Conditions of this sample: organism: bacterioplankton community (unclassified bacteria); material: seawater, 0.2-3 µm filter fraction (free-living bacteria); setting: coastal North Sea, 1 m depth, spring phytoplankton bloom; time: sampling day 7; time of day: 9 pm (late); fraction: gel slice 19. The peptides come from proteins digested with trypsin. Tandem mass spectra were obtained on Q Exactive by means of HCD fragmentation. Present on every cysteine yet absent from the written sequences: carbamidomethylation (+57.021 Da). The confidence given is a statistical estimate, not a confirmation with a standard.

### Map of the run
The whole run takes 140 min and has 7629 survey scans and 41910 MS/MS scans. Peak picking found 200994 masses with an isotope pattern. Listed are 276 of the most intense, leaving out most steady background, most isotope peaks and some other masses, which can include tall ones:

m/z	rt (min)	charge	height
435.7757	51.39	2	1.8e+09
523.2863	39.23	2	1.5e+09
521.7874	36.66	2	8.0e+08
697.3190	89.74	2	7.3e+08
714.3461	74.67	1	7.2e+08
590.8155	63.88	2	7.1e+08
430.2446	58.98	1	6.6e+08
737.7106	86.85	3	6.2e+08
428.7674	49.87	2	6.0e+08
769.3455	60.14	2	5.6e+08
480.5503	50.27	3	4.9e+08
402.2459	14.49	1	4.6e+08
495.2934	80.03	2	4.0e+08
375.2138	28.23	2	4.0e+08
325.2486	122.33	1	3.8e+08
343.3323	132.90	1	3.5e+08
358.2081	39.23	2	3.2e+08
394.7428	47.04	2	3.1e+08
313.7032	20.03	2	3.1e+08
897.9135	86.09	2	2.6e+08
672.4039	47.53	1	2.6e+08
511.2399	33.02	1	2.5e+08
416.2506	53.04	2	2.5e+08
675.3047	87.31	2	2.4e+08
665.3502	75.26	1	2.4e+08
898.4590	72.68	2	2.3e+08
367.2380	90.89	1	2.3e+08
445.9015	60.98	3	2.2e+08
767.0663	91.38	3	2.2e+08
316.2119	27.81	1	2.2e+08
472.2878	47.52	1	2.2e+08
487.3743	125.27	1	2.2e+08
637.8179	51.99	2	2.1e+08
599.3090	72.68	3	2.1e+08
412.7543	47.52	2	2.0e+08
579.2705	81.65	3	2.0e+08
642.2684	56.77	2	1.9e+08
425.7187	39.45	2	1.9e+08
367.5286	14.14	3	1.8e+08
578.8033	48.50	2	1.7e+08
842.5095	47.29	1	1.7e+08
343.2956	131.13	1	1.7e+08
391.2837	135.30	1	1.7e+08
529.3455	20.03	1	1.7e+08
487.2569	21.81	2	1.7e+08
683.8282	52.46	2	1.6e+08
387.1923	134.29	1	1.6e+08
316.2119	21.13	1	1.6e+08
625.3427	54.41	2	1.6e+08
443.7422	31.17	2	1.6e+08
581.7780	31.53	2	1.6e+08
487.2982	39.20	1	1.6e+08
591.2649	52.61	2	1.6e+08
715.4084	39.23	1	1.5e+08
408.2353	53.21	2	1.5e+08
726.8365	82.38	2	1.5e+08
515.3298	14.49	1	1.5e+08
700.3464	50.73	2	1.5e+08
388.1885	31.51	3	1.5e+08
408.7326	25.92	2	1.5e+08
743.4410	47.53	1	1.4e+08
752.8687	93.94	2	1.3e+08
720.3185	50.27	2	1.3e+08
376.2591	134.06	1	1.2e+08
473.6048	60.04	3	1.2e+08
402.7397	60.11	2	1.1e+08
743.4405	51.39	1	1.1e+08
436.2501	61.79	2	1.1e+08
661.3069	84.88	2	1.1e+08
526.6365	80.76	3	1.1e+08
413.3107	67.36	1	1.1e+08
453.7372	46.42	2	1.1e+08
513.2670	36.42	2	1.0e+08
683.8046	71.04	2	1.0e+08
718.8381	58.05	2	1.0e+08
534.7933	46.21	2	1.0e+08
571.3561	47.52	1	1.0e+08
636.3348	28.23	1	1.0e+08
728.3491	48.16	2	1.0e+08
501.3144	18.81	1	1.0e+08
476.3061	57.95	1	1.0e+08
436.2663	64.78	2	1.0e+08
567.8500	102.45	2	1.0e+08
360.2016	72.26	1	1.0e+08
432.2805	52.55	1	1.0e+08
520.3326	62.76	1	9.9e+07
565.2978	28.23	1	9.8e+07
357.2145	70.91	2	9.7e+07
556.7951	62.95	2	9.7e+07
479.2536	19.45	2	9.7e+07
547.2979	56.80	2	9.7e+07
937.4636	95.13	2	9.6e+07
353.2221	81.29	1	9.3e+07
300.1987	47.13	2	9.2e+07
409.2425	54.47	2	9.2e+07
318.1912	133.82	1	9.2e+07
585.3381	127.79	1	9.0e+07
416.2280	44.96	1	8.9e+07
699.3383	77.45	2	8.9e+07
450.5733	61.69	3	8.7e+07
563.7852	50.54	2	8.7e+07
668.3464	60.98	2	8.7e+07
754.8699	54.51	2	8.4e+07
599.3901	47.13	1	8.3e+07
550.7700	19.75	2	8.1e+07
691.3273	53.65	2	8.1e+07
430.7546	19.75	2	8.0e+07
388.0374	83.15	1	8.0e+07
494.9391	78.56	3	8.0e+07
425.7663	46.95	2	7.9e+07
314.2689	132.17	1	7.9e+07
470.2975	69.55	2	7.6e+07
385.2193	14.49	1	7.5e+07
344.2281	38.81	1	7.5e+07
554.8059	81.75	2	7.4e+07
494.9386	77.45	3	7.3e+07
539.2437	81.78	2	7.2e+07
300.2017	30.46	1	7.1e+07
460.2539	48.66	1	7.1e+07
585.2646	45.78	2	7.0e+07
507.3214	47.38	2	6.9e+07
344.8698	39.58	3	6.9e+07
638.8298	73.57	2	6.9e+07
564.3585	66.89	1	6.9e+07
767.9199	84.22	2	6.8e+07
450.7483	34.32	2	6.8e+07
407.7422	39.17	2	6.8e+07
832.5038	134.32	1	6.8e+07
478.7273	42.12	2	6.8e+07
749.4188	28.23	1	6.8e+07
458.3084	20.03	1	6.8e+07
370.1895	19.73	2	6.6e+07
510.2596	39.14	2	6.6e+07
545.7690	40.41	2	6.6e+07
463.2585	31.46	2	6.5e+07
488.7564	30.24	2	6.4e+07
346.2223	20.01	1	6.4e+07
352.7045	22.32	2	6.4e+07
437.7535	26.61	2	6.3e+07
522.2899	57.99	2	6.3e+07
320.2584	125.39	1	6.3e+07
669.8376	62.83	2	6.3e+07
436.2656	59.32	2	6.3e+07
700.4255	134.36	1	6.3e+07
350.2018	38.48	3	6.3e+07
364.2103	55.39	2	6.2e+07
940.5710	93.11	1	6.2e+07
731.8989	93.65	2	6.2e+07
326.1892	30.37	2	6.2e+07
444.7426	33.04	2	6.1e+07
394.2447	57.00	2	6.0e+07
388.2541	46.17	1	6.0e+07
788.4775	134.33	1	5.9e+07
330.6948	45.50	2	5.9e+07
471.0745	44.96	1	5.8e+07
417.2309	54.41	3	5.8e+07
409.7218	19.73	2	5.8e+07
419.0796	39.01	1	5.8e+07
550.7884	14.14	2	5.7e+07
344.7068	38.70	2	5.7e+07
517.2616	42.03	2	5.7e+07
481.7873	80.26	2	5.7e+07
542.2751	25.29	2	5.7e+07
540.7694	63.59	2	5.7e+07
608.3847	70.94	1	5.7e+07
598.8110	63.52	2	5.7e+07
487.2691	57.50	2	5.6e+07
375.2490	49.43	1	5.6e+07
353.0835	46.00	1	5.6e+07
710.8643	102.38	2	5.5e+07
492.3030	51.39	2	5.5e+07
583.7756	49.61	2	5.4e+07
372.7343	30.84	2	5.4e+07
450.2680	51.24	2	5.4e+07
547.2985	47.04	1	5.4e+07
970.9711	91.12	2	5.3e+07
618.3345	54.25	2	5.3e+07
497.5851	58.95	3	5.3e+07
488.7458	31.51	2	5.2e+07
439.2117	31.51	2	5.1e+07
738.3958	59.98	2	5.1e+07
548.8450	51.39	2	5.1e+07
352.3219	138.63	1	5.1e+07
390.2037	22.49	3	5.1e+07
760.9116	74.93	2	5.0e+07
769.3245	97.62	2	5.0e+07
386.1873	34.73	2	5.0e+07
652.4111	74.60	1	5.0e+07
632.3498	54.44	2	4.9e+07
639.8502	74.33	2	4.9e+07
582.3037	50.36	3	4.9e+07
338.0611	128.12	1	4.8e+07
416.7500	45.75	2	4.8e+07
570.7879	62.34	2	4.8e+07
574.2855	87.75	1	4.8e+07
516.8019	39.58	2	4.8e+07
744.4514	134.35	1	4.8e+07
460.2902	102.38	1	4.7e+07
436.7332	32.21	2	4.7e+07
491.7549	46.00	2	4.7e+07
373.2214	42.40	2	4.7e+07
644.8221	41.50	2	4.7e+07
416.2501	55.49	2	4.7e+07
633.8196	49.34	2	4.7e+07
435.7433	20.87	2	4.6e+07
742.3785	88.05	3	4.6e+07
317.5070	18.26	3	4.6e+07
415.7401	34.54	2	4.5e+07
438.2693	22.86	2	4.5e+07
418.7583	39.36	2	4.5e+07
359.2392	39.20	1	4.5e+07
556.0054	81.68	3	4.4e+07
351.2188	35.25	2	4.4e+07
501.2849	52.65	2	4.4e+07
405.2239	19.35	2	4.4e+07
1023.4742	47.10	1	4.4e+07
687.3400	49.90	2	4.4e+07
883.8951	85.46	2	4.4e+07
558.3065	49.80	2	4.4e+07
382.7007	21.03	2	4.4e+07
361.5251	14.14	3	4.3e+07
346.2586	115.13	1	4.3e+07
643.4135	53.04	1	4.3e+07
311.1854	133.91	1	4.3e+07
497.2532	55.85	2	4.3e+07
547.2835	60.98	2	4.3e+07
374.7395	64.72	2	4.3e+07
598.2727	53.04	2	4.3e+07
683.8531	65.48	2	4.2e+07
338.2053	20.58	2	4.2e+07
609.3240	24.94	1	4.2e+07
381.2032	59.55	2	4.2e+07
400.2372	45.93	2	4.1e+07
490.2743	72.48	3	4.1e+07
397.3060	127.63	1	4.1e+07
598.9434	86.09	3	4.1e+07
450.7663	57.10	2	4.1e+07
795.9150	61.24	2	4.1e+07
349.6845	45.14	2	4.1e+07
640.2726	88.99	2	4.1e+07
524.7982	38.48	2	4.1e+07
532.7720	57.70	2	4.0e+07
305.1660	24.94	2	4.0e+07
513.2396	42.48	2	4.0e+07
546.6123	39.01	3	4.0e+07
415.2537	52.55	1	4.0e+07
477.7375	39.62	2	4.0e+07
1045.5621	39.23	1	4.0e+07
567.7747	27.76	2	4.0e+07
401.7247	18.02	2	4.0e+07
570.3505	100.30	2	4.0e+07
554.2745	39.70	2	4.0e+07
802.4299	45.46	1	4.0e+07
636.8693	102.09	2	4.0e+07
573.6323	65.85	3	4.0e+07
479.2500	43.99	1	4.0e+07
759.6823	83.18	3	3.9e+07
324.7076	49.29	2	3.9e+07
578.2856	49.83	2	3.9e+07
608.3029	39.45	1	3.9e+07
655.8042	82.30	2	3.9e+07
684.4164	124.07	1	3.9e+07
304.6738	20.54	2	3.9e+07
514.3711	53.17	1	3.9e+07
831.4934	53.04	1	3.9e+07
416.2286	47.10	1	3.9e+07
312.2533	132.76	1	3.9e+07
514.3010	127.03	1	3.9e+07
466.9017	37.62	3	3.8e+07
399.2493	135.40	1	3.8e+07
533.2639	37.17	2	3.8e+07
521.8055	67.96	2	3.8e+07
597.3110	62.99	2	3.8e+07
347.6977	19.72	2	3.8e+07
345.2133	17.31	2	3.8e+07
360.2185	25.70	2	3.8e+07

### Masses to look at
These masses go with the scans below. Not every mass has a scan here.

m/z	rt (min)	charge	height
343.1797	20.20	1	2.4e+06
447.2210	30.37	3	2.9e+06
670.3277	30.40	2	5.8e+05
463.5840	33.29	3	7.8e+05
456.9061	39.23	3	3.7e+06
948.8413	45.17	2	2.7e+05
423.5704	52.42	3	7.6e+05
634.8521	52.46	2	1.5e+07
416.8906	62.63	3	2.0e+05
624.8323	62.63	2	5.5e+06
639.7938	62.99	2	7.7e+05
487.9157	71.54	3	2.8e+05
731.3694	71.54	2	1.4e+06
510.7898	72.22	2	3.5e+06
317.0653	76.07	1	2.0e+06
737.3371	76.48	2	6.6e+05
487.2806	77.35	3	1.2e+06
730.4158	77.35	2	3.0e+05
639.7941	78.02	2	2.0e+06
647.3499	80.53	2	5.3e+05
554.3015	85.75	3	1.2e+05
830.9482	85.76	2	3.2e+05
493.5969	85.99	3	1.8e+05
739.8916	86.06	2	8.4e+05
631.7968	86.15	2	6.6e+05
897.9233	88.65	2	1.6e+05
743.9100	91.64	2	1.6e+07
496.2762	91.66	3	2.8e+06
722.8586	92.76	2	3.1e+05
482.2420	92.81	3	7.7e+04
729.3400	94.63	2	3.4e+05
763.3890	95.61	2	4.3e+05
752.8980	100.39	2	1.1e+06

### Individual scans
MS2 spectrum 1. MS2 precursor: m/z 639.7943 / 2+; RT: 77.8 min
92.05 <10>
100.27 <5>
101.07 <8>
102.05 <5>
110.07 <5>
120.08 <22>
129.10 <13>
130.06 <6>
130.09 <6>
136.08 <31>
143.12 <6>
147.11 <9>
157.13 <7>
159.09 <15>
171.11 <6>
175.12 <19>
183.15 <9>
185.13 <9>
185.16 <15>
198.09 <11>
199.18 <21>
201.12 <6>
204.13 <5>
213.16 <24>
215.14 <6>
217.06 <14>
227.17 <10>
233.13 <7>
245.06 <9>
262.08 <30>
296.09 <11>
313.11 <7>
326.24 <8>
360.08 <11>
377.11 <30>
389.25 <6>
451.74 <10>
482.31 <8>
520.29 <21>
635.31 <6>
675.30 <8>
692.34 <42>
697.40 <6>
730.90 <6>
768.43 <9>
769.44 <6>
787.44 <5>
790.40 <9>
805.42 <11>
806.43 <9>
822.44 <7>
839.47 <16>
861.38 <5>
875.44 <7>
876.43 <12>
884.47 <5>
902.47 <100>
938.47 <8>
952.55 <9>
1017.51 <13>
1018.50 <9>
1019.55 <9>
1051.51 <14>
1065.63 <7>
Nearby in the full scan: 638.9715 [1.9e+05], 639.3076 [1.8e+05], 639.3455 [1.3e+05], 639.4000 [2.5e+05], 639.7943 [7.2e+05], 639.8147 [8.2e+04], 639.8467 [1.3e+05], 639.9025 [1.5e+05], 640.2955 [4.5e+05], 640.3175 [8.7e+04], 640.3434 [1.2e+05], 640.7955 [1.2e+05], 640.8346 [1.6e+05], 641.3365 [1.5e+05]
Annotated peaks: y1 +R at 175.12 | y3 +LT at 389.25 | y4 +M at 520.29 | y5 +D at 635.31 | y6 +G at 692.34 | y7 +I at 805.42 | y8 +P at 902.47 | y8(2+) at 451.74 | y9 +D at 1017.51 | b2 +M[Oxidation]N at 262.08 | b3 +D at 377.11 | y6-NH3 at 675.30 | y8-H2O at 884.47 | b2-CH4SO at 198.09 | b2-NH3 at 245.06 | b3-CH4SO at 313.11 | b3-NH3 at 360.08 | int IG-CO at 143.12 | int IG at 171.11 | int LT at 215.14
ID: M[Oxidation]NDPIGDMLTR [0.90]; M[Oxidation]NDPLGDMLTR [0.10]

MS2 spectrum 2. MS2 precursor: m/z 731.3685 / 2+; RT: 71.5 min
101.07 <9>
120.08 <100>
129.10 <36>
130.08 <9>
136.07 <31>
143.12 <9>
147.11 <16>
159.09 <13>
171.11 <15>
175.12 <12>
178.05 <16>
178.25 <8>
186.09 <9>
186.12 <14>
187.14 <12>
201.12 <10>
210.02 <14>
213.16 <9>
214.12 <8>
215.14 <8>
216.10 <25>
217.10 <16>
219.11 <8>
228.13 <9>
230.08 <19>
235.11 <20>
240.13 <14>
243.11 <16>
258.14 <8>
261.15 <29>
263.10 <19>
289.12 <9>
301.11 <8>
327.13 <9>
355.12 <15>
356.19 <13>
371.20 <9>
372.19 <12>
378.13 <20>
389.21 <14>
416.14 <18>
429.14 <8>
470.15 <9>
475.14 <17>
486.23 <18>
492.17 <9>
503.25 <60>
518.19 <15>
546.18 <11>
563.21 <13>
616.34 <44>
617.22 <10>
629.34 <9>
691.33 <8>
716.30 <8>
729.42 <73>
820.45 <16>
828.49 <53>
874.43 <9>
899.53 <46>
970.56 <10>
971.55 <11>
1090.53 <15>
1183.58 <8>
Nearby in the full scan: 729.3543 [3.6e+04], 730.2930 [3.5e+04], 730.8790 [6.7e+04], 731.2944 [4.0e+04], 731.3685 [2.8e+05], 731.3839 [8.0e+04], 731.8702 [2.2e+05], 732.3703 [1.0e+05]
Annotated peaks: y1 +K at 147.11 | y2 +N at 261.15 | y3 +Q at 389.21 | y4 +N at 503.25 | y5 +L at 616.34 | y6 +L at 729.42 | y7 +V at 828.49 | y8 +A at 899.53 | y9 +A at 970.56 | b2 +FD at 263.10 | b3 +D at 378.13 | b4 +N at 492.17 | b5 +A at 563.21 | y1-H2O at 129.10 | y1-NH3 at 130.08 | y3-H2O at 371.20 | y3-NH3 at 372.19 | y4-NH3 at 486.23 | b4-NH3 at 475.14 | b5-NH3 at 546.18 | a2 at 235.11 | int AV-CO at 143.12 | int AV at 171.11 | int NA at 186.09 | int VL at 213.16 | int LN at 228.13 | int DN at 230.08 | int NQ at 243.11 | int DNA at 301.11 | int LNQ at 356.19 | int DDNA at 416.14 | immonium Q at 101.07 | immonium F at 120.08
ID: FDDNAAVLLNQNK [0.99]

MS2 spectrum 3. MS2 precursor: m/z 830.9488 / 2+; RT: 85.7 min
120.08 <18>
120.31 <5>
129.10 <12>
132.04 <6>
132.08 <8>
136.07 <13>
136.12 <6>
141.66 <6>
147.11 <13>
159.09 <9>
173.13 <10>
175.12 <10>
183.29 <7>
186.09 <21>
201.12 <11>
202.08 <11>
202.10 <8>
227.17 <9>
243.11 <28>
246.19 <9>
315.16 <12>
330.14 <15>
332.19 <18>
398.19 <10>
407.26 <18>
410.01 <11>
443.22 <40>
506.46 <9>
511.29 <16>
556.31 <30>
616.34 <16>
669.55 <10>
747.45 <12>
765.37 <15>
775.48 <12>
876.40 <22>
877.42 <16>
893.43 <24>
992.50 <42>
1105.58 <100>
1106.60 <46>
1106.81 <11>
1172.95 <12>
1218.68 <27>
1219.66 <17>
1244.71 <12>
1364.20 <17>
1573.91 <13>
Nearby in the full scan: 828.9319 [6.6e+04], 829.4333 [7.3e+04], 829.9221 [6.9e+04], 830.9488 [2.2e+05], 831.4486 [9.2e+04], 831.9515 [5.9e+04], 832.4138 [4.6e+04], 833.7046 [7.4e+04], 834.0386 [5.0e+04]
Annotated peaks: y1 +K at 147.11 | y3 +FI at 407.26 | y6 +END at 765.37 | y7 +Q at 893.43 | y8 +V at 992.50 | y9 +L at 1105.58 | y10 +I at 1218.68 | b2 +LS at 201.12 | b3 +N at 315.16 | b4 +Q at 443.22 | b5 +I at 556.31 | y1-H2O at 129.10 | y7-NH3 at 876.40 | a2 at 173.13 | int SN at 202.08 | int IL at 227.17 | int NQ at 243.11 | int SNQ at 330.14 | immonium F at 120.08
ID: LSNQILVQENDFIK [0.99]

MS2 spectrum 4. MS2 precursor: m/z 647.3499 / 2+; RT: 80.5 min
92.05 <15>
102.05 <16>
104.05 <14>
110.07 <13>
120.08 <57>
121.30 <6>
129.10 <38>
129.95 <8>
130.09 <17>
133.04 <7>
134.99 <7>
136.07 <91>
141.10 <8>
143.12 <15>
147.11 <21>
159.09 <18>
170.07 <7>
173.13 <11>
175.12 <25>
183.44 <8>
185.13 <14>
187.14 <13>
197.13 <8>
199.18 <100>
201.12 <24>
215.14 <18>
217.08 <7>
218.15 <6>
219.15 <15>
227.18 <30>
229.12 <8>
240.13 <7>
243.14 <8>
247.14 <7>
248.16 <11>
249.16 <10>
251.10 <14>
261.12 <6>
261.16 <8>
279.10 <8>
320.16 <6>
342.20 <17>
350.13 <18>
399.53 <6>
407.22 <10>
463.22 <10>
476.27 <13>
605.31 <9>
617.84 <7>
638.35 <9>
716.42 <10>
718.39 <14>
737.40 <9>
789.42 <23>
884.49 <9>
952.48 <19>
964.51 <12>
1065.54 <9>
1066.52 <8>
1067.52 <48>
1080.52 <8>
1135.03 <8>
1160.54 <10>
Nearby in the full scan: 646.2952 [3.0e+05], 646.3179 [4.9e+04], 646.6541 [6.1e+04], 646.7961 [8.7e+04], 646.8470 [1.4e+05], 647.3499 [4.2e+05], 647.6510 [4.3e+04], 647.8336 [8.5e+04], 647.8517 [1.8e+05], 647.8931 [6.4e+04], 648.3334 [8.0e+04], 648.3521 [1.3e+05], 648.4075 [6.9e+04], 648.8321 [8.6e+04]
Annotated peaks: y1 +K at 147.11 | y2 +T at 248.16 | y6 at 718.39 | y7 +A at 789.42 | y8 +Y at 952.48 | y9 +D at 1067.52 | b2 +LI at 227.18 | b3 +D at 342.20 | y1-H2O at 129.10 | y1-NH3 at 130.09 | a2 at 199.18 | precursor-H2O(2+) at 638.35 | int DYA at 350.13 | int IDYA at 463.22 | immonium E at 102.05 | immonium Y at 136.07
ID: LIDYAVEELTK [0.90]

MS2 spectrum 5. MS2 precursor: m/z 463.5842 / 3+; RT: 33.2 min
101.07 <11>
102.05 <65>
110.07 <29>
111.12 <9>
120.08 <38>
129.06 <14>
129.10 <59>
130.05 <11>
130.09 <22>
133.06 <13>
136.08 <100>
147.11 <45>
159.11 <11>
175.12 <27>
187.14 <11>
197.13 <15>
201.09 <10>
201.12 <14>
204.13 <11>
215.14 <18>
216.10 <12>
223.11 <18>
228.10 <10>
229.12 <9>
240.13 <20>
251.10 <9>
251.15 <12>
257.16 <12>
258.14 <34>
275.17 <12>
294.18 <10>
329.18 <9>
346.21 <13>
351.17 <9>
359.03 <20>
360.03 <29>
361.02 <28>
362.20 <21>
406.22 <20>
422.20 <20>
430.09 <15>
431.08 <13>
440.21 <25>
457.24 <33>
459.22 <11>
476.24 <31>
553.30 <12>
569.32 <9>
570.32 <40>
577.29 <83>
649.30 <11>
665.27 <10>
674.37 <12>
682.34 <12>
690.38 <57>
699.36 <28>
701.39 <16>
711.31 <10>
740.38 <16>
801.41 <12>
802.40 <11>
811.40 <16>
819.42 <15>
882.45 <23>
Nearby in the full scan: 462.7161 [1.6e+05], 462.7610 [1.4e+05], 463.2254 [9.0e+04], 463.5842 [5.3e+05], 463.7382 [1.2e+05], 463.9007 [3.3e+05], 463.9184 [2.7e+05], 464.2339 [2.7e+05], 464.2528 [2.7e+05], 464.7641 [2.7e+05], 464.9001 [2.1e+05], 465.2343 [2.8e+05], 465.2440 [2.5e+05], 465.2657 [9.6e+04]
Annotated peaks: y1 +K at 147.11 | y2 +Q at 275.17 | y3 +S at 362.20 | y4 +N at 476.24 | y5 +T at 577.29 | y6 +I at 690.38 | y7 +E at 819.42 | b2 +KE at 258.14 | b3 +A at 329.18 | b4 +Q at 457.24 | b4(2+) at 229.12 | b5 +L at 570.32 | b6 +E at 699.36 | y1-H2O at 129.10 | y1-NH3 at 130.09 | y2-H2O at 257.16 | y4-NH3 at 459.22 | y7-H2O at 801.41 | y7-NH3 at 802.40 | b2-H2O at 240.13 | b4-NH3 at 440.21 | b5-NH3 at 553.30 | b6-NH3 at 682.34 | immonium Q at 101.07 | immonium E at 102.05
ID: KEAQLEITNSQK [0.99]

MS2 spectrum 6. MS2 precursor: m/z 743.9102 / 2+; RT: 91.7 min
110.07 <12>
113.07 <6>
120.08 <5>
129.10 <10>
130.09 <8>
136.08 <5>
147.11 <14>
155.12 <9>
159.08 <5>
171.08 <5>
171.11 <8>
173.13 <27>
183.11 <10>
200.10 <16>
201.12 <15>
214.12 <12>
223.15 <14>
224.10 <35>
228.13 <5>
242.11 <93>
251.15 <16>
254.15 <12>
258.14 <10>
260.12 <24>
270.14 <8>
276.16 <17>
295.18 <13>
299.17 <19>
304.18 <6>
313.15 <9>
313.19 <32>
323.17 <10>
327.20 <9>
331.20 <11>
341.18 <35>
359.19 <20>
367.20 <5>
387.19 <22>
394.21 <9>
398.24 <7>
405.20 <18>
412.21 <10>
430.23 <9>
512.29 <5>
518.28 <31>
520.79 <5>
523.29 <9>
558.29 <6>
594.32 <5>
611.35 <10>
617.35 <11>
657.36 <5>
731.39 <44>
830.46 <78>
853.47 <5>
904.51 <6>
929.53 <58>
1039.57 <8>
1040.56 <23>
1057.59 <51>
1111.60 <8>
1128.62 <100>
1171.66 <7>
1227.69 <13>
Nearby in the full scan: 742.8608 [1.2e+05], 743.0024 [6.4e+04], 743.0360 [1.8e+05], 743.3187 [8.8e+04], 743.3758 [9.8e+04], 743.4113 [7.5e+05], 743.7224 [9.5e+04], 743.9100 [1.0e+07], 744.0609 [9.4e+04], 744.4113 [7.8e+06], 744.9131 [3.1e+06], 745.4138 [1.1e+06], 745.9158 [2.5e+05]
Annotated peaks: y1 +K at 147.11 | y2 +E at 276.16 | y3 +E at 405.20 | y4 +L at 518.28 | y5 +V at 617.35 | y6 +N at 731.39 | y7 +V at 830.46 | y8 +V at 929.53 | y9 +Q at 1057.59 | y10 +A at 1128.62 | y11 +V at 1227.69 | b2 +AS at 159.08 | b3 +T at 260.12 | b4 +V at 359.19 | b5 +A at 430.23 | b6 +Q at 558.29 | b7 +V at 657.36 | y1-H2O at 129.10 | y1-NH3 at 130.09 | y2-H2O at 258.14 | y3-H2O at 387.19 | y9-H2O at 1039.57 | y9-NH3 at 1040.56 | y10-NH3 at 1111.60 | b3-H2O at 242.11 | b4-H2O at 341.18 | b5-H2O at 412.21 | a4 at 331.20 | int VA at 171.11 | int TV-CO at 173.13 | int TV-H2O at 183.11 | int AQ at 200.10 | int TV at 201.12 | int VN at 214.12 | int QV at 228.13 | int VAQ at 299.17 | int VVN at 313.19 | int QVV at 327.20 | int VAQV at 398.24
ID: ASTVAQVVNVLEEK [0.99]

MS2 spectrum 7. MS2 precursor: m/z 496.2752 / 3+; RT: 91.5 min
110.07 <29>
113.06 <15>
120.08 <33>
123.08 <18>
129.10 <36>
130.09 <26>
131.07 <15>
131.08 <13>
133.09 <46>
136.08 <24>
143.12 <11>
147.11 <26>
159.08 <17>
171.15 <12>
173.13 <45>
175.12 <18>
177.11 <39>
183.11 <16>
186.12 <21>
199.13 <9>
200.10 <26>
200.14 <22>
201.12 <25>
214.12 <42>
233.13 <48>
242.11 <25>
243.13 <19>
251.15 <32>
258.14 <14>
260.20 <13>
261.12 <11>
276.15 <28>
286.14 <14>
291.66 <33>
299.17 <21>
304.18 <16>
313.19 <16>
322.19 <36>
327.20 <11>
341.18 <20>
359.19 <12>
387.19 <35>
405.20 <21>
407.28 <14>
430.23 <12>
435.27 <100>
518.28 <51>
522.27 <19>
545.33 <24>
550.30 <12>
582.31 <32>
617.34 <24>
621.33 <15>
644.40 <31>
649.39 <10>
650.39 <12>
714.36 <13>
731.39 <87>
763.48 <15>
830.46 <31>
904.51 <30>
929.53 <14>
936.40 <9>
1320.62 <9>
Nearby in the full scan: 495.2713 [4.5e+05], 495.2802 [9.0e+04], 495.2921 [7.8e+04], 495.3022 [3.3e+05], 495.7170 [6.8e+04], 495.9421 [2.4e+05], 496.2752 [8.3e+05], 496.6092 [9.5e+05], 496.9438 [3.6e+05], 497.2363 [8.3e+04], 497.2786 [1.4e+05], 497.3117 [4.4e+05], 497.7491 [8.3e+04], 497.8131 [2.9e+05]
The same neutral mass as scan 6, in a different charge state and at about the same time. The peaks in common include that scan's y1, y2, y3, y4, y5, y6, y7 and y8.
Annotated peaks: y1 +K at 147.11 | y2 +E at 276.15 | y3 +E at 405.20 | y4 +L at 518.28 | y5 +V at 617.34 | y6 +N at 731.39 | y7 +V at 830.46 | y8 +V at 929.53 | b2 +AS at 159.08 | b4 +TV at 359.19 | b5 +A at 430.23 | y1-H2O at 129.10 | y1-NH3 at 130.09 | y2-H2O at 258.14 | y3-H2O at 387.19 | y6-NH3 at 714.36 | b3-H2O at 242.11 | b4-H2O at 341.18 | a2 at 131.08 | int VAQ at 299.17 | int VVN at 313.19 | int QVV at 327.20
ID: ASTVAQVVNVLEEK [0.99]

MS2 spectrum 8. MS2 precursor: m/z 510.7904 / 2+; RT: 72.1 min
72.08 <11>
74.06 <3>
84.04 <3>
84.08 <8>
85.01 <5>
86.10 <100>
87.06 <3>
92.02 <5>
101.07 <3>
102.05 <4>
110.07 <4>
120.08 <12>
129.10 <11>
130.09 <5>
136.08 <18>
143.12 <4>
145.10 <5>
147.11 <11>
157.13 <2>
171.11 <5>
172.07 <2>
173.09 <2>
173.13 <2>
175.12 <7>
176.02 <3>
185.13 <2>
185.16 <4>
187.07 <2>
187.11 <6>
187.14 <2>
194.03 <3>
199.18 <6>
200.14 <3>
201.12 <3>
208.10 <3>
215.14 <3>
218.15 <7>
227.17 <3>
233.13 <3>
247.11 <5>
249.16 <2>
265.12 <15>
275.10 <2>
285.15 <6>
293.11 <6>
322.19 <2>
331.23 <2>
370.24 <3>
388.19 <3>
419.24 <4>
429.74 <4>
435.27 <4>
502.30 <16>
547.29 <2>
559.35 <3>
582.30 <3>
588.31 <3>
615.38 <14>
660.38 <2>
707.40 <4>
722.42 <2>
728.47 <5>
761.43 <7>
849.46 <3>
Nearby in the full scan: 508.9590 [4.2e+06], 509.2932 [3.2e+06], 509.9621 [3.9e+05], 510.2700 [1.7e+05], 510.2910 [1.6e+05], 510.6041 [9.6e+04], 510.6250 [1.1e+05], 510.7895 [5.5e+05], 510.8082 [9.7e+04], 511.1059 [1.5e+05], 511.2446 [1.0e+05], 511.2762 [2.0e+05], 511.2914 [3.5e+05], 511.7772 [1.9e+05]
Annotated peaks: y1 +K at 147.11 | y2 +A at 218.15 | y3 +L at 331.23 | y5 +GN at 502.30 | y6 +L at 615.38 | y7 +I at 728.47 | b2 +EY at 293.11 | y1-H2O at 129.10 | y1-NH3 at 130.09 | y2-H2O at 200.14 | y2-NH3 at 201.12 | b2-H2O at 275.10 | b3-H2O at 388.19 | a1 at 102.05 | a2 at 265.12 | int LG-CO at 143.12 | int LA-CO at 157.13 | int LG at 171.11 | int GN at 172.07 | int LA at 185.13 | int IL-CO at 199.18 | int IL at 227.17 | int LGN at 285.15 | immonium E-H2O at 84.04 | immonium K-NH3 at 84.08 | immonium L/I at 86.10 | immonium N at 87.06 | immonium Y at 136.08
ID: EYILGNLAK [0.95]

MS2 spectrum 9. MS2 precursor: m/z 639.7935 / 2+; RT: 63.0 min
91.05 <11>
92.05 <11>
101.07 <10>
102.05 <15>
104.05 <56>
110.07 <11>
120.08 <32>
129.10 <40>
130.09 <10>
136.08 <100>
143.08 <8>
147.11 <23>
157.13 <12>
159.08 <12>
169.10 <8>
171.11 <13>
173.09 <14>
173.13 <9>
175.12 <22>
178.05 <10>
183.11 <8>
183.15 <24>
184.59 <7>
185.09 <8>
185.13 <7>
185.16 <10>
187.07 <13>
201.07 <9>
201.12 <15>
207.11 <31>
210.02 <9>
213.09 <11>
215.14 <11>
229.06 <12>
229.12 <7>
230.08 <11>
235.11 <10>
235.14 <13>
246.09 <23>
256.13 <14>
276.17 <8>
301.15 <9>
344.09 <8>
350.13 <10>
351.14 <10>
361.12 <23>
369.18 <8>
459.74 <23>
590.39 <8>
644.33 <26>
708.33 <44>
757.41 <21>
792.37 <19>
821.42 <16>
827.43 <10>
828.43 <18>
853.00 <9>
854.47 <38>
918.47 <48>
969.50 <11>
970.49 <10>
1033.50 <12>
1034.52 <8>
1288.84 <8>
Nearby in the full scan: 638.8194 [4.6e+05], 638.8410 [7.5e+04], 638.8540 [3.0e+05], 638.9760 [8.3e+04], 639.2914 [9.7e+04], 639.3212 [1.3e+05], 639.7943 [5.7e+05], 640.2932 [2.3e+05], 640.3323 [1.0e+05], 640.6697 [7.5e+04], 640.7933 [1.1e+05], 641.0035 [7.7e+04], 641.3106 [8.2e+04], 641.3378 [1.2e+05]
Annotated peaks: y1 +R at 175.12 | y2 +T at 276.17 | y6 at 708.33 | y7 +I at 821.42 | y8 +P at 918.47 | y8(2+) at 459.74 | y9 +D at 1033.50 | b2 +MN at 246.09 | b3 +D at 361.12 | y6-CH4SO at 644.33 | y8-CH4SO at 854.47 | y9-CH4SO at 969.50 | b2-NH3 at 229.06 | b3-NH3 at 344.09 | immonium M at 104.05
ID: MNDPIGDM[Oxidation]LTR [0.90]; MNDPLGDM[Oxidation]LTR [0.10]

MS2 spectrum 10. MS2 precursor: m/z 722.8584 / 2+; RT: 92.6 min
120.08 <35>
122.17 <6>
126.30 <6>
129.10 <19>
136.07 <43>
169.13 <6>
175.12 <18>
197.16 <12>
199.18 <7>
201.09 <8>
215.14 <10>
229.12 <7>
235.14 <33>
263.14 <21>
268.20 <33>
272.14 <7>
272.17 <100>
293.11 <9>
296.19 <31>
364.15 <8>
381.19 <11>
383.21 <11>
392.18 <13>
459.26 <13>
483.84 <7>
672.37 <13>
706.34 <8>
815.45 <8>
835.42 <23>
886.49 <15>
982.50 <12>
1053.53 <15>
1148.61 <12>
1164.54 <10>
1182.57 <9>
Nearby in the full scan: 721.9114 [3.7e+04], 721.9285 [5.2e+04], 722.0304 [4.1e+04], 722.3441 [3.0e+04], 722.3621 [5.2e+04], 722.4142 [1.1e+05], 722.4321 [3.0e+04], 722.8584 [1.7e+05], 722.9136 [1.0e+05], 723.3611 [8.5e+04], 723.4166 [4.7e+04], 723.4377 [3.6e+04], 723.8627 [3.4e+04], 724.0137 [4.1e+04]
Annotated peaks: y1 +R at 175.12 | y2 +P at 272.17 | y6 at 672.37 | y7 +Y at 835.42 | y8 +F at 982.50 | y9 +A at 1053.53 | y10 +E at 1182.57 | b2 +VY at 263.14 | b3 +E at 392.18 | a2 at 235.14 | int EA at 201.09 | int LT at 215.14 | int YE at 293.11 | int YEA at 364.15 | immonium F at 120.08 | immonium Y at 136.07
ID: VYEAFYALTDPR [0.99]

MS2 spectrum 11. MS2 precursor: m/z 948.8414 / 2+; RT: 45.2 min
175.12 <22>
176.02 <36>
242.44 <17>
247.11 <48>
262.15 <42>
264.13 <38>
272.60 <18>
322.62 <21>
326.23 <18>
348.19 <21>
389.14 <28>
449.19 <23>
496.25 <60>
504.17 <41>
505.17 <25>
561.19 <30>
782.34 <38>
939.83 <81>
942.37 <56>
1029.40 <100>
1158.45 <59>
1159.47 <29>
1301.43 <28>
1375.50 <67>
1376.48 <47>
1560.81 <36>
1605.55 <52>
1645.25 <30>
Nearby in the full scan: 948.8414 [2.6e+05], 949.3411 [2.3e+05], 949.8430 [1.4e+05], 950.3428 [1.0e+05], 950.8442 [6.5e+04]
Annotated peaks: y1 +R at 175.12 | y2 +S at 262.15 | y4 +SF at 496.25 | y7 +GND at 782.34 | y8 +C at 942.37 | y9 +S at 1029.40 | y10 +E at 1158.45 | y12 +GC at 1375.50 | y14 +DD at 1605.55 | b3-H2O at 389.14 | b4-H2O at 504.17 | b5-H2O at 561.19 | a2 at 264.13 | precursor-H2O(2+) at 939.83
ID: QYDDGCESCGNDSFSR [0.99]

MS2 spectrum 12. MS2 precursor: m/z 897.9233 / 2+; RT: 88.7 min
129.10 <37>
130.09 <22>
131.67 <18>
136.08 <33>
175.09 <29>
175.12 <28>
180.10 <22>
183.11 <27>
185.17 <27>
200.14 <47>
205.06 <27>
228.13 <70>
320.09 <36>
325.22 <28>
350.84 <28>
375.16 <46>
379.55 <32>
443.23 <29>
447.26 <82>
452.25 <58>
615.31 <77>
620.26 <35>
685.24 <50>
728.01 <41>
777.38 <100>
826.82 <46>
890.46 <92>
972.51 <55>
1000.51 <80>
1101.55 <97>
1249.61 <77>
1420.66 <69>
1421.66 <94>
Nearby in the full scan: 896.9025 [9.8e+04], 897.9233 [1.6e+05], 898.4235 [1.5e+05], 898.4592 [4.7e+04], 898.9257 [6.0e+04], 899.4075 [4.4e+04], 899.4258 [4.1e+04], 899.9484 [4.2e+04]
Annotated peaks: y4 at 452.25 | y5 +Y at 615.31 | y9 at 1000.51 | y10 +T at 1101.55 | y13 +GDF at 1420.66 | b2 +NL at 228.13 | b3 +M[Oxidation] at 375.16 | y1-H2O at 129.10 | y1-NH3 at 130.09 | a2 at 200.14 | int M[Oxidation]GD at 320.09 | immonium Y at 136.08 | y13 M+1 at 1421.66
ID: NLM[Oxidation]GDFTGNTIYTGFK [0.90]

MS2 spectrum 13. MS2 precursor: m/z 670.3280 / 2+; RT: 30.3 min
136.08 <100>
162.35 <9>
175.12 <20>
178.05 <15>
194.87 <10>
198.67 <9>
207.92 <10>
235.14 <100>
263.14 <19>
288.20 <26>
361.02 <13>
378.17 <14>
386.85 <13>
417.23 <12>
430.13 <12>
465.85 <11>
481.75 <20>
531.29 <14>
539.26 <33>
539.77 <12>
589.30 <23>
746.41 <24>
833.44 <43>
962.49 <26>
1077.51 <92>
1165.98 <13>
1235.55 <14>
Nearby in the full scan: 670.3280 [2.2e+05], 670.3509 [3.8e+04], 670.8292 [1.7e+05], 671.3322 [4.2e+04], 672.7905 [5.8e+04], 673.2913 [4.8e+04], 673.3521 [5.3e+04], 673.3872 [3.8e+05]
Annotated peaks: y1 +R at 175.12 | y2 +L at 288.20 | y4 +NE at 531.29 | y6 +SK at 746.41 | y7 +S at 833.44 | y7(2+) at 417.23 | y8 +E at 962.49 | y8(2+) at 481.75 | y9 +D at 1077.51 | y9(2+) at 539.26 | b2 +YV at 263.14 | b3 +D at 378.17 | a2 at 235.14 | immonium Y at 136.08
ID: YVDESSKNELR [0.99]

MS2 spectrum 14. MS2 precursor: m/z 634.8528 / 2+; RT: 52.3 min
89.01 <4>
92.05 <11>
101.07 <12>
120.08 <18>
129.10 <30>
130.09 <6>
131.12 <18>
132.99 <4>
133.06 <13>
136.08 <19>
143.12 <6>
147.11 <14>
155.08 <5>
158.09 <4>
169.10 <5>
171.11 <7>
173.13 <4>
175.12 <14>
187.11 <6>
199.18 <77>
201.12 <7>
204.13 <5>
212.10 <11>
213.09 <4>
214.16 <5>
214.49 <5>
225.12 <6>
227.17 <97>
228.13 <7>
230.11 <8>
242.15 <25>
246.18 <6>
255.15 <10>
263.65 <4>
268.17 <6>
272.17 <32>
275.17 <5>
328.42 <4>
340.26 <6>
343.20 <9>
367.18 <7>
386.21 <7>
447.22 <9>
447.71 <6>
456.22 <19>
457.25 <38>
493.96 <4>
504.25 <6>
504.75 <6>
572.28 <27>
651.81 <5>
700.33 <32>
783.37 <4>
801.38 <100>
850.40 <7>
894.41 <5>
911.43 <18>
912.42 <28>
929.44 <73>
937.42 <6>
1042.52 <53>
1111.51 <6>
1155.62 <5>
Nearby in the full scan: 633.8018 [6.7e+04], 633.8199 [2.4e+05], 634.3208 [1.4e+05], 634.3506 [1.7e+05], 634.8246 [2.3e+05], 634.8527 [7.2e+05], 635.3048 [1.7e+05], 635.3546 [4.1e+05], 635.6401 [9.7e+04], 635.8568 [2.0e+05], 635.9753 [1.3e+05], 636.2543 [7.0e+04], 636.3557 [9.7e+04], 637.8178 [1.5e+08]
Annotated peaks: y1 +R at 175.12 | y2 +P at 272.17 | y3 +N at 386.21 | y4 +A at 457.25 | y5 +D at 572.28 | y6 +Q at 700.33 | y7 +T at 801.38 | y8 +Q at 929.44 | y9 +I at 1042.52 | y10 +L at 1155.62 | b2 +LL at 227.17 | b3 +I at 340.26 | y1-NH3 at 158.09 | y2-NH3 at 255.15 | y7-H2O at 783.37 | y8-H2O at 911.43 | y8-NH3 at 912.42 | y8-H2O(2+) at 456.22 | a2 at 199.18 | int NP at 212.10 | int IQ-CO at 214.16 | int QT at 230.11 | int IQ at 242.15 | int IQT at 343.20 | immonium Q at 101.07
ID: LLIQTQDANPR [0.99]

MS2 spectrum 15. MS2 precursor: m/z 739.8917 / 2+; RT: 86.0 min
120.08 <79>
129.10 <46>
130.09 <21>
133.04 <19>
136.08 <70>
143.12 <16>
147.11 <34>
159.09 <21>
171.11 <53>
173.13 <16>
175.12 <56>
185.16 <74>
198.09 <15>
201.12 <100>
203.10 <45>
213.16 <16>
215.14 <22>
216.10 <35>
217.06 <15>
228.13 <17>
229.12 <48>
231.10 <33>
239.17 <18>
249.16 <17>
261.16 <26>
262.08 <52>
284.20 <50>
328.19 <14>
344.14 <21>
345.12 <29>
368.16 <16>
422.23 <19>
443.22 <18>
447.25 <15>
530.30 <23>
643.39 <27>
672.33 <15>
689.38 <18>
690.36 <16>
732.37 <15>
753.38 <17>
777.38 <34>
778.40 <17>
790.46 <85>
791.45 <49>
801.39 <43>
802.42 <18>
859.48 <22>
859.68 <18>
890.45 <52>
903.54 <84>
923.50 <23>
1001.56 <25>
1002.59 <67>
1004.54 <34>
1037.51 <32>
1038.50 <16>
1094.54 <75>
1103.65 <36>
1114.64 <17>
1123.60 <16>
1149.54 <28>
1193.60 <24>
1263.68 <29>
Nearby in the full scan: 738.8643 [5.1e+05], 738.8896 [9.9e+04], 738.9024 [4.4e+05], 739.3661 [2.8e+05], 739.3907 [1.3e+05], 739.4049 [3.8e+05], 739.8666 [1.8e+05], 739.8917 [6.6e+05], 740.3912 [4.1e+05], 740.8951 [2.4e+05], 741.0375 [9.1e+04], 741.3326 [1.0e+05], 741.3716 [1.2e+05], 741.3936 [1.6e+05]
Annotated peaks: y1 +R at 175.12 | y4 +NQL at 530.30 | y5 +I at 643.39 | y6 +F at 790.46 | y7 +I at 903.54 | y8 +V at 1002.59 | y9 +T at 1103.65 | y10 +C at 1263.68 | b2 +TN at 216.10 | b2-H2O at 198.09 | immonium F at 120.08 | immonium C(cam) at 133.04
ID: TNCTVIFINQLR [0.99]

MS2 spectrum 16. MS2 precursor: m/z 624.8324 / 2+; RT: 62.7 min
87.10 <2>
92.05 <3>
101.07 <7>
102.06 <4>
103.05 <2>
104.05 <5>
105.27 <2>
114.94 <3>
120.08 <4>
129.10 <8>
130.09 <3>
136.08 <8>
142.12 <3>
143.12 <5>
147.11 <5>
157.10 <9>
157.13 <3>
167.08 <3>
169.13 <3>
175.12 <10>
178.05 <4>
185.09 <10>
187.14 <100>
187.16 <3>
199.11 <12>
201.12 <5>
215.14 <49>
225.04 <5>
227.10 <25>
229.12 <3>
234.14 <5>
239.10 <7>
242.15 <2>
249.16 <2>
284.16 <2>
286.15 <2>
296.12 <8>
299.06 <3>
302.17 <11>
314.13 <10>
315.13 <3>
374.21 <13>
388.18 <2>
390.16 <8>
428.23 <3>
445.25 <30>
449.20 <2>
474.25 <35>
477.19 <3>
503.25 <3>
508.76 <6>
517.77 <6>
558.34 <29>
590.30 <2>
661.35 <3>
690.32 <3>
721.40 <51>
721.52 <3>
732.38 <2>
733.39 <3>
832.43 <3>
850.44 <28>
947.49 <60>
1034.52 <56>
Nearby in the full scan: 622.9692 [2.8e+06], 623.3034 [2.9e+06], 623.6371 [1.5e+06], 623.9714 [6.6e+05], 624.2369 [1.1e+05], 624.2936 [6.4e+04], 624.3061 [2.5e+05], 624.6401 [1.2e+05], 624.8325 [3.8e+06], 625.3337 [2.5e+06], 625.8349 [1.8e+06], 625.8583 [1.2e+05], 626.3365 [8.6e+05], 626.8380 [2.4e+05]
Annotated peaks: y1 +R at 175.12 | y3 +AQ at 374.21 | y4 +A at 445.25 | y5 +L at 558.34 | y6 +Y at 721.40 | y7 +E at 850.44 | y8 +P at 947.49 | y8(2+) at 474.25 | y9 +S at 1034.52 | y9(2+) at 517.77 | b2 +TL at 215.14 | b3 +S at 302.17 | y2-NH3 at 286.15 | y4-NH3 at 428.23 | y7-H2O at 832.43 | y9-H2O(2+) at 508.76 | b3-H2O at 284.16 | a2 at 187.14 | int SP-CO at 157.10 | int SP-H2O at 167.08 | int SP at 185.09 | int PE-CO at 199.11 | int LS at 201.12 | int PE at 227.10 | int SPE-H2O at 296.12 | int SPE at 314.13 | int PEY at 390.16 | int SPEY at 477.19 | int PEYL at 503.25 | immonium Q at 101.07 | immonium E at 102.06 | immonium Y at 136.08
ID: TLSPEYLAAQR [0.99]

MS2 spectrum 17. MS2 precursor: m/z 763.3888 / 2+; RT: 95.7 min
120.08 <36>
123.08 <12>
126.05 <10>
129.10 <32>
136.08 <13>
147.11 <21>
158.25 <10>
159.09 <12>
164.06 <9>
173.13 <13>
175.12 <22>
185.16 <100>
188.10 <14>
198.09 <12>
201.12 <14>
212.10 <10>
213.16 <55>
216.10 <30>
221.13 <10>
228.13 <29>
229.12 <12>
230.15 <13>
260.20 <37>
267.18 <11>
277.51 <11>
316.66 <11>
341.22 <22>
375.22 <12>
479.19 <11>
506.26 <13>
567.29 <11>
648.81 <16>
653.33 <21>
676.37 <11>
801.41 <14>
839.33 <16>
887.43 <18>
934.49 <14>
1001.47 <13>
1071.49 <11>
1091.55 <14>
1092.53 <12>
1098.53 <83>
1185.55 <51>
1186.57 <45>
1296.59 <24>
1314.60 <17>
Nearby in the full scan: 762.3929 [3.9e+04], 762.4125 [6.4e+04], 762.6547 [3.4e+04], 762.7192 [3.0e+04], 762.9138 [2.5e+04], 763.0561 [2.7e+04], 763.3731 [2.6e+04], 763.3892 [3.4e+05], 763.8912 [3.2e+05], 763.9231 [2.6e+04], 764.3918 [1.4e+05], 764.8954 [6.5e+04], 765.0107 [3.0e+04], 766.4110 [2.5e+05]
Annotated peaks: y1 +K at 147.11 | y2 +I at 260.20 | y3 +D at 375.22 | y4 +M at 506.26 | y5 +F at 653.33 | y7 +SF at 887.43 | y8 +N at 1001.47 | y9 +P at 1098.53 | y10 +S at 1185.55 | b2 +LV at 213.16 | b3 +Q at 341.22 | y1-H2O at 129.10 | y11-NH3 at 1296.59 | a2 at 185.16 | int QS-CO at 188.10 | int QS-H2O at 198.09 | int DI-CO at 201.12 | int PN at 212.10 | int QS at 216.10 | int VQ at 228.13 | int DI at 229.12 | immonium F at 120.08
ID: LVQSPNSFFMDIK [0.99]

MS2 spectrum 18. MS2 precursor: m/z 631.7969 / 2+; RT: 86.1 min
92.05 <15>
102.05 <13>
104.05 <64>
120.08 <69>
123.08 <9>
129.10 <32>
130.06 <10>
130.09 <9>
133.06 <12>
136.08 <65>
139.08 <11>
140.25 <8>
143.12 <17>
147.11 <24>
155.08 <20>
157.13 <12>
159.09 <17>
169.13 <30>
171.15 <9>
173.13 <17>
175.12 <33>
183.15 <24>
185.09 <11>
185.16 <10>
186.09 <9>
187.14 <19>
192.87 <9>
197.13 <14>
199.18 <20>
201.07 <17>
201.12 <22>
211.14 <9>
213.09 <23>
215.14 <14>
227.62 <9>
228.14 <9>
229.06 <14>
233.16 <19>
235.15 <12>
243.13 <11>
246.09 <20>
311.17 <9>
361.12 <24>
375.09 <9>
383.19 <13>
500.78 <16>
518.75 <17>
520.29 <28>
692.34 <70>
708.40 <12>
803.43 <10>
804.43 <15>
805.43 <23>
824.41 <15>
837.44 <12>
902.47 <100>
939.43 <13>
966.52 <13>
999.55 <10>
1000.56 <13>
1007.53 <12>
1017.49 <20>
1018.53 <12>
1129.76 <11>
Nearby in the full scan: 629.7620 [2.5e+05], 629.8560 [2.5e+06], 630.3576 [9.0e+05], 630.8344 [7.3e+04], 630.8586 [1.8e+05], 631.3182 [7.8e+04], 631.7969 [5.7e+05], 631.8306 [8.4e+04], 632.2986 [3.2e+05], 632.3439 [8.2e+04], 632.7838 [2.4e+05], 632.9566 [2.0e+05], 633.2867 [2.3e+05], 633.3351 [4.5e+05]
Compared with scan 9, the neutral mass is about 15.99 Da lighter. The peaks in common include scan 9's b2, b3 and y1. Moved by the same mass: scan 9's y6 to 692.34, y7 to 805.43, y8 to 902.47, y9 to 1017.49.
Annotated peaks: y1 +R at 175.12 | y4 +MLT at 520.29 | y6 +GD at 692.34 | y7 +I at 805.43 | y8 +P at 902.47 | y9 +D at 1017.49 | b2 +MN at 246.09 | b3 +D at 361.12 | b2-NH3 at 229.06 | int DPIG at 383.19 | immonium M at 104.05
ID: MNDPIGDMLTR [0.90]; MNDPLGDMLTR [0.10]

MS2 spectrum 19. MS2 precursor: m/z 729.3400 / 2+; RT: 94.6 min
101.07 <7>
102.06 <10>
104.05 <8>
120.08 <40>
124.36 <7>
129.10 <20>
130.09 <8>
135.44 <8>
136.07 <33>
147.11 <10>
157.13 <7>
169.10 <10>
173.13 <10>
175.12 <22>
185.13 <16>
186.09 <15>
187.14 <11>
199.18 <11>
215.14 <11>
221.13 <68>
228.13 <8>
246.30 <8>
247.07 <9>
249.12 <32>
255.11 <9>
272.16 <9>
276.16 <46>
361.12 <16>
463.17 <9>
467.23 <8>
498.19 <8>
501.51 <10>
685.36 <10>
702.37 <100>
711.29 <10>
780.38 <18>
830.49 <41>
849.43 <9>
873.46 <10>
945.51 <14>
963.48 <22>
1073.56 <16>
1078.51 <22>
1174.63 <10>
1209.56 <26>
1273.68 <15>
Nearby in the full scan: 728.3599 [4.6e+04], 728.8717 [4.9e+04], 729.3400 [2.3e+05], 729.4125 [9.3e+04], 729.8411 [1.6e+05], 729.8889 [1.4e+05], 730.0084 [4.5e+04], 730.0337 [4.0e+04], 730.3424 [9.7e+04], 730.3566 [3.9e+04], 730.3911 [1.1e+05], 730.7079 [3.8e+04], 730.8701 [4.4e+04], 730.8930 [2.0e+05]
Annotated peaks: y1 +R at 175.12 | y2 +T at 276.16 | y6 at 702.37 | y7 +F at 849.43 | y8 +N at 963.48 | y9 +D at 1078.51 | y10 +M at 1209.56 | b2 +TF at 249.12 | a2 at 221.13 | int IT-CO at 187.14 | int IT at 215.14 | int MD at 247.07 | int MDN at 361.12 | immonium M at 104.05 | immonium F at 120.08
ID: TFMDNFPITDTR [0.99]

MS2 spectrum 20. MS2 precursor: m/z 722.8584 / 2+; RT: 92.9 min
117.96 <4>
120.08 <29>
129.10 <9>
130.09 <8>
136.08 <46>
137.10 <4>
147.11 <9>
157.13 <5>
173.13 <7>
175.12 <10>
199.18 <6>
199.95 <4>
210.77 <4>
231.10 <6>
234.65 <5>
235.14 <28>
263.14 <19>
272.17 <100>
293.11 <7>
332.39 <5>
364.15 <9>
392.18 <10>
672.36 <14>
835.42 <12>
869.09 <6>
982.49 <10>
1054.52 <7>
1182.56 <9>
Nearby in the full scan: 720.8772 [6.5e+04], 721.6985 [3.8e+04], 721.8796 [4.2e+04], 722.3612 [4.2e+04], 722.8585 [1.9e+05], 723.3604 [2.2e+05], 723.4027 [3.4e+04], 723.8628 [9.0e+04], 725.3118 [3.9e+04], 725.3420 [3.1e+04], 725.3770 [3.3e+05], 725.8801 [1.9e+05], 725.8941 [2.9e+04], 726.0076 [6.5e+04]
The same precursor as scan 10 and at about the same time. The peaks in common include that scan's b2, b3, y1, y2, y6, y7 and y8.
Annotated peaks: y1 +R at 175.12 | y2 +P at 272.17 | y6 at 672.36 | y7 +Y at 835.42 | y8 +F at 982.49 | b2 +VY at 263.14 | b3 +E at 392.18 | a2 at 235.14 | int YE at 293.11 | int YEA at 364.15 | immonium F at 120.08 | immonium Y at 136.08
ID: VYEAFYALTDPR [0.99]

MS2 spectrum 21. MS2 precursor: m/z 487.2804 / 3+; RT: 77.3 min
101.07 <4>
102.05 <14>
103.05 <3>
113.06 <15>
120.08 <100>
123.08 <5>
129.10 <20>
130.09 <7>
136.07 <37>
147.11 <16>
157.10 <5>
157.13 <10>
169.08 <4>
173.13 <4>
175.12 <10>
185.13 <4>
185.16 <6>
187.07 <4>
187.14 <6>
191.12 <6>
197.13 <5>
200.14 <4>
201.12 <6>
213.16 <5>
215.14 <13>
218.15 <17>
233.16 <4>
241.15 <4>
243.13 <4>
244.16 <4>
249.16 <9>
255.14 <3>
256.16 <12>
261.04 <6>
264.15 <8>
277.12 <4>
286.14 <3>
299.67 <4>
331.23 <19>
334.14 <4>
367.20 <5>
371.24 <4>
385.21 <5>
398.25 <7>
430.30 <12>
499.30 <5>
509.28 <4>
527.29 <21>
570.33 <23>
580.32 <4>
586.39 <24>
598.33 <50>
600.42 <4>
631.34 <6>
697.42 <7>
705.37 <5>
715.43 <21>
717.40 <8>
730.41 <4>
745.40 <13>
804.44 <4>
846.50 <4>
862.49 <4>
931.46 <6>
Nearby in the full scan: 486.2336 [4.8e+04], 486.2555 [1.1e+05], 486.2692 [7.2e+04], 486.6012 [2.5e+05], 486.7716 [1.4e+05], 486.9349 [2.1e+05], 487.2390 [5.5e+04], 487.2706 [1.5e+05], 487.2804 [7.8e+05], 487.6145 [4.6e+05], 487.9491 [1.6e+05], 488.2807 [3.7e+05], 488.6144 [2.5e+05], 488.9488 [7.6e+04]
Annotated peaks: y1 +K at 147.11 | y2 +A at 218.15 | y3 +I at 331.23 | y4 +V at 430.30 | y6 +GV at 586.39 | y7 +E at 715.43 | b4 at 527.29 | b4(2+) at 264.15 | b5 +A at 598.33 | b5(2+) at 299.67 | b6 +F at 745.40 | b8 +EG at 931.46 | y1-H2O at 129.10 | y1-NH3 at 130.09 | y2-H2O at 200.14 | y2-NH3 at 201.12 | y7-H2O at 697.42 | b3-H2O(2+) at 191.12 | b4-H2O at 509.28 | b4-H2O(2+) at 255.14 | b5-H2O at 580.32 | a1 at 102.05 | a3 at 371.24 | a4 at 499.30 | a5 at 570.33 | a6 at 717.40 | int GV at 157.10 | int IA-CO at 157.13 | int IA at 185.13 | int VI-CO at 185.16 | int EG at 187.07 | int VI at 213.16 | int GVV at 256.16 | int FE at 277.12 | int EGV at 286.14 | int FEG at 334.14 | int EGVV at 385.21 | int RLQ at 398.25 | immonium Q at 101.07 | immonium F at 120.08
ID: ERLQAFEGVVIAK [0.99]

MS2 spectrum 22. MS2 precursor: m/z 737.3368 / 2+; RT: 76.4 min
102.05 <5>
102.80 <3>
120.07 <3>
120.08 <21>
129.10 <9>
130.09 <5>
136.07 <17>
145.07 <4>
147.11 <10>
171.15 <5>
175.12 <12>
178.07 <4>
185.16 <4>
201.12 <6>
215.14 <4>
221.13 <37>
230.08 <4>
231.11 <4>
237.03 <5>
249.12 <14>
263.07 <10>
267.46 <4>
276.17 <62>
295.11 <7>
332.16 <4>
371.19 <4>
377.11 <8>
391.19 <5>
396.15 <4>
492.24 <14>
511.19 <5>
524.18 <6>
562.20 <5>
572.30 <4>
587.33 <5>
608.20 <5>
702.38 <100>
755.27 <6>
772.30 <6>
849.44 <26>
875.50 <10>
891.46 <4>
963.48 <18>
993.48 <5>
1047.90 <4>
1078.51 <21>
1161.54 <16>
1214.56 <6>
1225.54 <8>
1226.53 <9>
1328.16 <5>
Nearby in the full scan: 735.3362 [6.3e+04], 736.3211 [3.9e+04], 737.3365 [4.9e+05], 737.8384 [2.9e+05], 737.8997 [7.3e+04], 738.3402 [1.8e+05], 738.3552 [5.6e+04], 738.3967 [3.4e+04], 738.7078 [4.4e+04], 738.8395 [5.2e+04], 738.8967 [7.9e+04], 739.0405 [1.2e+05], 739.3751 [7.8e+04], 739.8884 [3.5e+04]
Relative to scan 19, the neutral mass is about 15.99 Da heavier. Shared peaks include that scan's b2, y1, y2, y6, y7, y8 and y9. Shifted by that mass: scan 19's y10 to 1225.54.
Annotated peaks: y1 +R at 175.12 | y2 +T at 276.17 | y3 +D at 391.19 | y4 +T at 492.24 | y6 +PI at 702.38 | y7 +F at 849.44 | y8 +N at 963.48 | y9 +D at 1078.51 | y10 +M[Oxidation] at 1225.54 | b2 +TF at 249.12 | b3 +M[Oxidation] at 396.15 | b4 +D at 511.19 | b6 +NF at 772.30 | y10-CH4SO at 1161.54 | b2-H2O at 231.11 | b5-NH3 at 608.20 | b6-NH3 at 755.27 | a2 at 221.13 | int IT at 215.14 | int M[Oxidation]D at 263.07 | int FM[Oxidation] at 295.11 | int M[Oxidation]DN at 377.11 | int FM[Oxidation]DN at 524.18 | immonium F at 120.08
ID: TFM[Oxidation]DNFPITDTR [0.99]

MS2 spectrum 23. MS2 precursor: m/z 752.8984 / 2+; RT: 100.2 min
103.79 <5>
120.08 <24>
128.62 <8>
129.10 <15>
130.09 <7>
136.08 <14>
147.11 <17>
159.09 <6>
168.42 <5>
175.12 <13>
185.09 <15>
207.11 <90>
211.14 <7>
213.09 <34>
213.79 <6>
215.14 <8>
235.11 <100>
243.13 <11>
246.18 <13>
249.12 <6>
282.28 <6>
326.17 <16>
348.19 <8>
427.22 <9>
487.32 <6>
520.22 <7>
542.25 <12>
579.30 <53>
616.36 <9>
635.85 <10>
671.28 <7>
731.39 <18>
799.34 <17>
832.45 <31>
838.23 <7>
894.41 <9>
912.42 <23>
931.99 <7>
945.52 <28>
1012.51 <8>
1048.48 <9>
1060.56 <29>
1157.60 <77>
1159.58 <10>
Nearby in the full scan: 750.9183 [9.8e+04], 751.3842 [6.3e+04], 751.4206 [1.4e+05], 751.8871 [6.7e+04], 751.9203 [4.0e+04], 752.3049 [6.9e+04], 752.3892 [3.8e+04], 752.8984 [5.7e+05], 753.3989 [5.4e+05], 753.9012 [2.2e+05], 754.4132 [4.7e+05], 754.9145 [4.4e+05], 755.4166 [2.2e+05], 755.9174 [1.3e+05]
Annotated peaks: y1 +K at 147.11 | y2 +V at 246.18 | y4 +QI at 487.32 | y5 +E at 616.36 | y6 +D at 731.39 | y7 +T at 832.45 | y8 +L at 945.52 | y9 +D at 1060.56 | y10 +P at 1157.60 | y10(2+) at 579.30 | y11(2+) +L at 635.85 | b2 +SF at 235.11 | b3 +L at 348.19 | y1-H2O at 129.10 | y1-NH3 at 130.09 | a2 at 207.11 | int PD-CO at 185.09 | int PD at 213.09 | int LT at 215.14 | int LPD at 326.17 | int PDLTD at 542.25 | immonium F at 120.08
ID: SFLPDLTDEQIVK [0.99]

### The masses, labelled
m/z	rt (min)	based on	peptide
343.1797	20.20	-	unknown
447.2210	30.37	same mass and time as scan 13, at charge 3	YVDESSKNELR
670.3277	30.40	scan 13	YVDESSKNELR
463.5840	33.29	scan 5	KEAQLEITNSQK
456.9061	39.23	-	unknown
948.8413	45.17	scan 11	QYDDGCESCGNDSFSR
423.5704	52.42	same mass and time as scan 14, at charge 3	LLIQTQDANPR
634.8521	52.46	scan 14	LLIQTQDANPR
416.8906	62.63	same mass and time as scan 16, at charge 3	TLSPEYLAAQR
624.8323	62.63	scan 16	TLSPEYLAAQR
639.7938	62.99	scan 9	MNDPIGDM[Oxidation]LTR
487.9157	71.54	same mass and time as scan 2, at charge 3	FDDNAAVLLNQNK
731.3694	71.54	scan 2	FDDNAAVLLNQNK
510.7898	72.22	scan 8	EYILGNLAK
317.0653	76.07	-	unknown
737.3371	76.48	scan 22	TFM[Oxidation]DNFPITDTR
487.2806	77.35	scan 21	ERLQAFEGVVIAK
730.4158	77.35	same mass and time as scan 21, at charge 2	ERLQAFEGVVIAK
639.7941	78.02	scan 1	M[Oxidation]NDPIGDMLTR
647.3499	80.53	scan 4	LIDYAVEELTK
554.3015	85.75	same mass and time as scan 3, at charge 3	LSNQILVQENDFIK
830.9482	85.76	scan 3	LSNQILVQENDFIK
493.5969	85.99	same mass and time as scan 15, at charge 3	TNCTVIFINQLR
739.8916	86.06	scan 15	TNCTVIFINQLR
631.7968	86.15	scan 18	MNDPIGDMLTR
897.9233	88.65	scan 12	NLM[Oxidation]GDFTGNTIYTGFK
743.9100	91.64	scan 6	ASTVAQVVNVLEEK
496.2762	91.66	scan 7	ASTVAQVVNVLEEK
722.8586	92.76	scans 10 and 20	VYEAFYALTDPR
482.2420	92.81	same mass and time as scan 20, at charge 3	VYEAFYALTDPR
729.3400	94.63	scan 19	TFMDNFPITDTR
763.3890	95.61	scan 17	LVQSPNSFFMDIK
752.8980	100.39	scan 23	SFLPDLTDEQIVK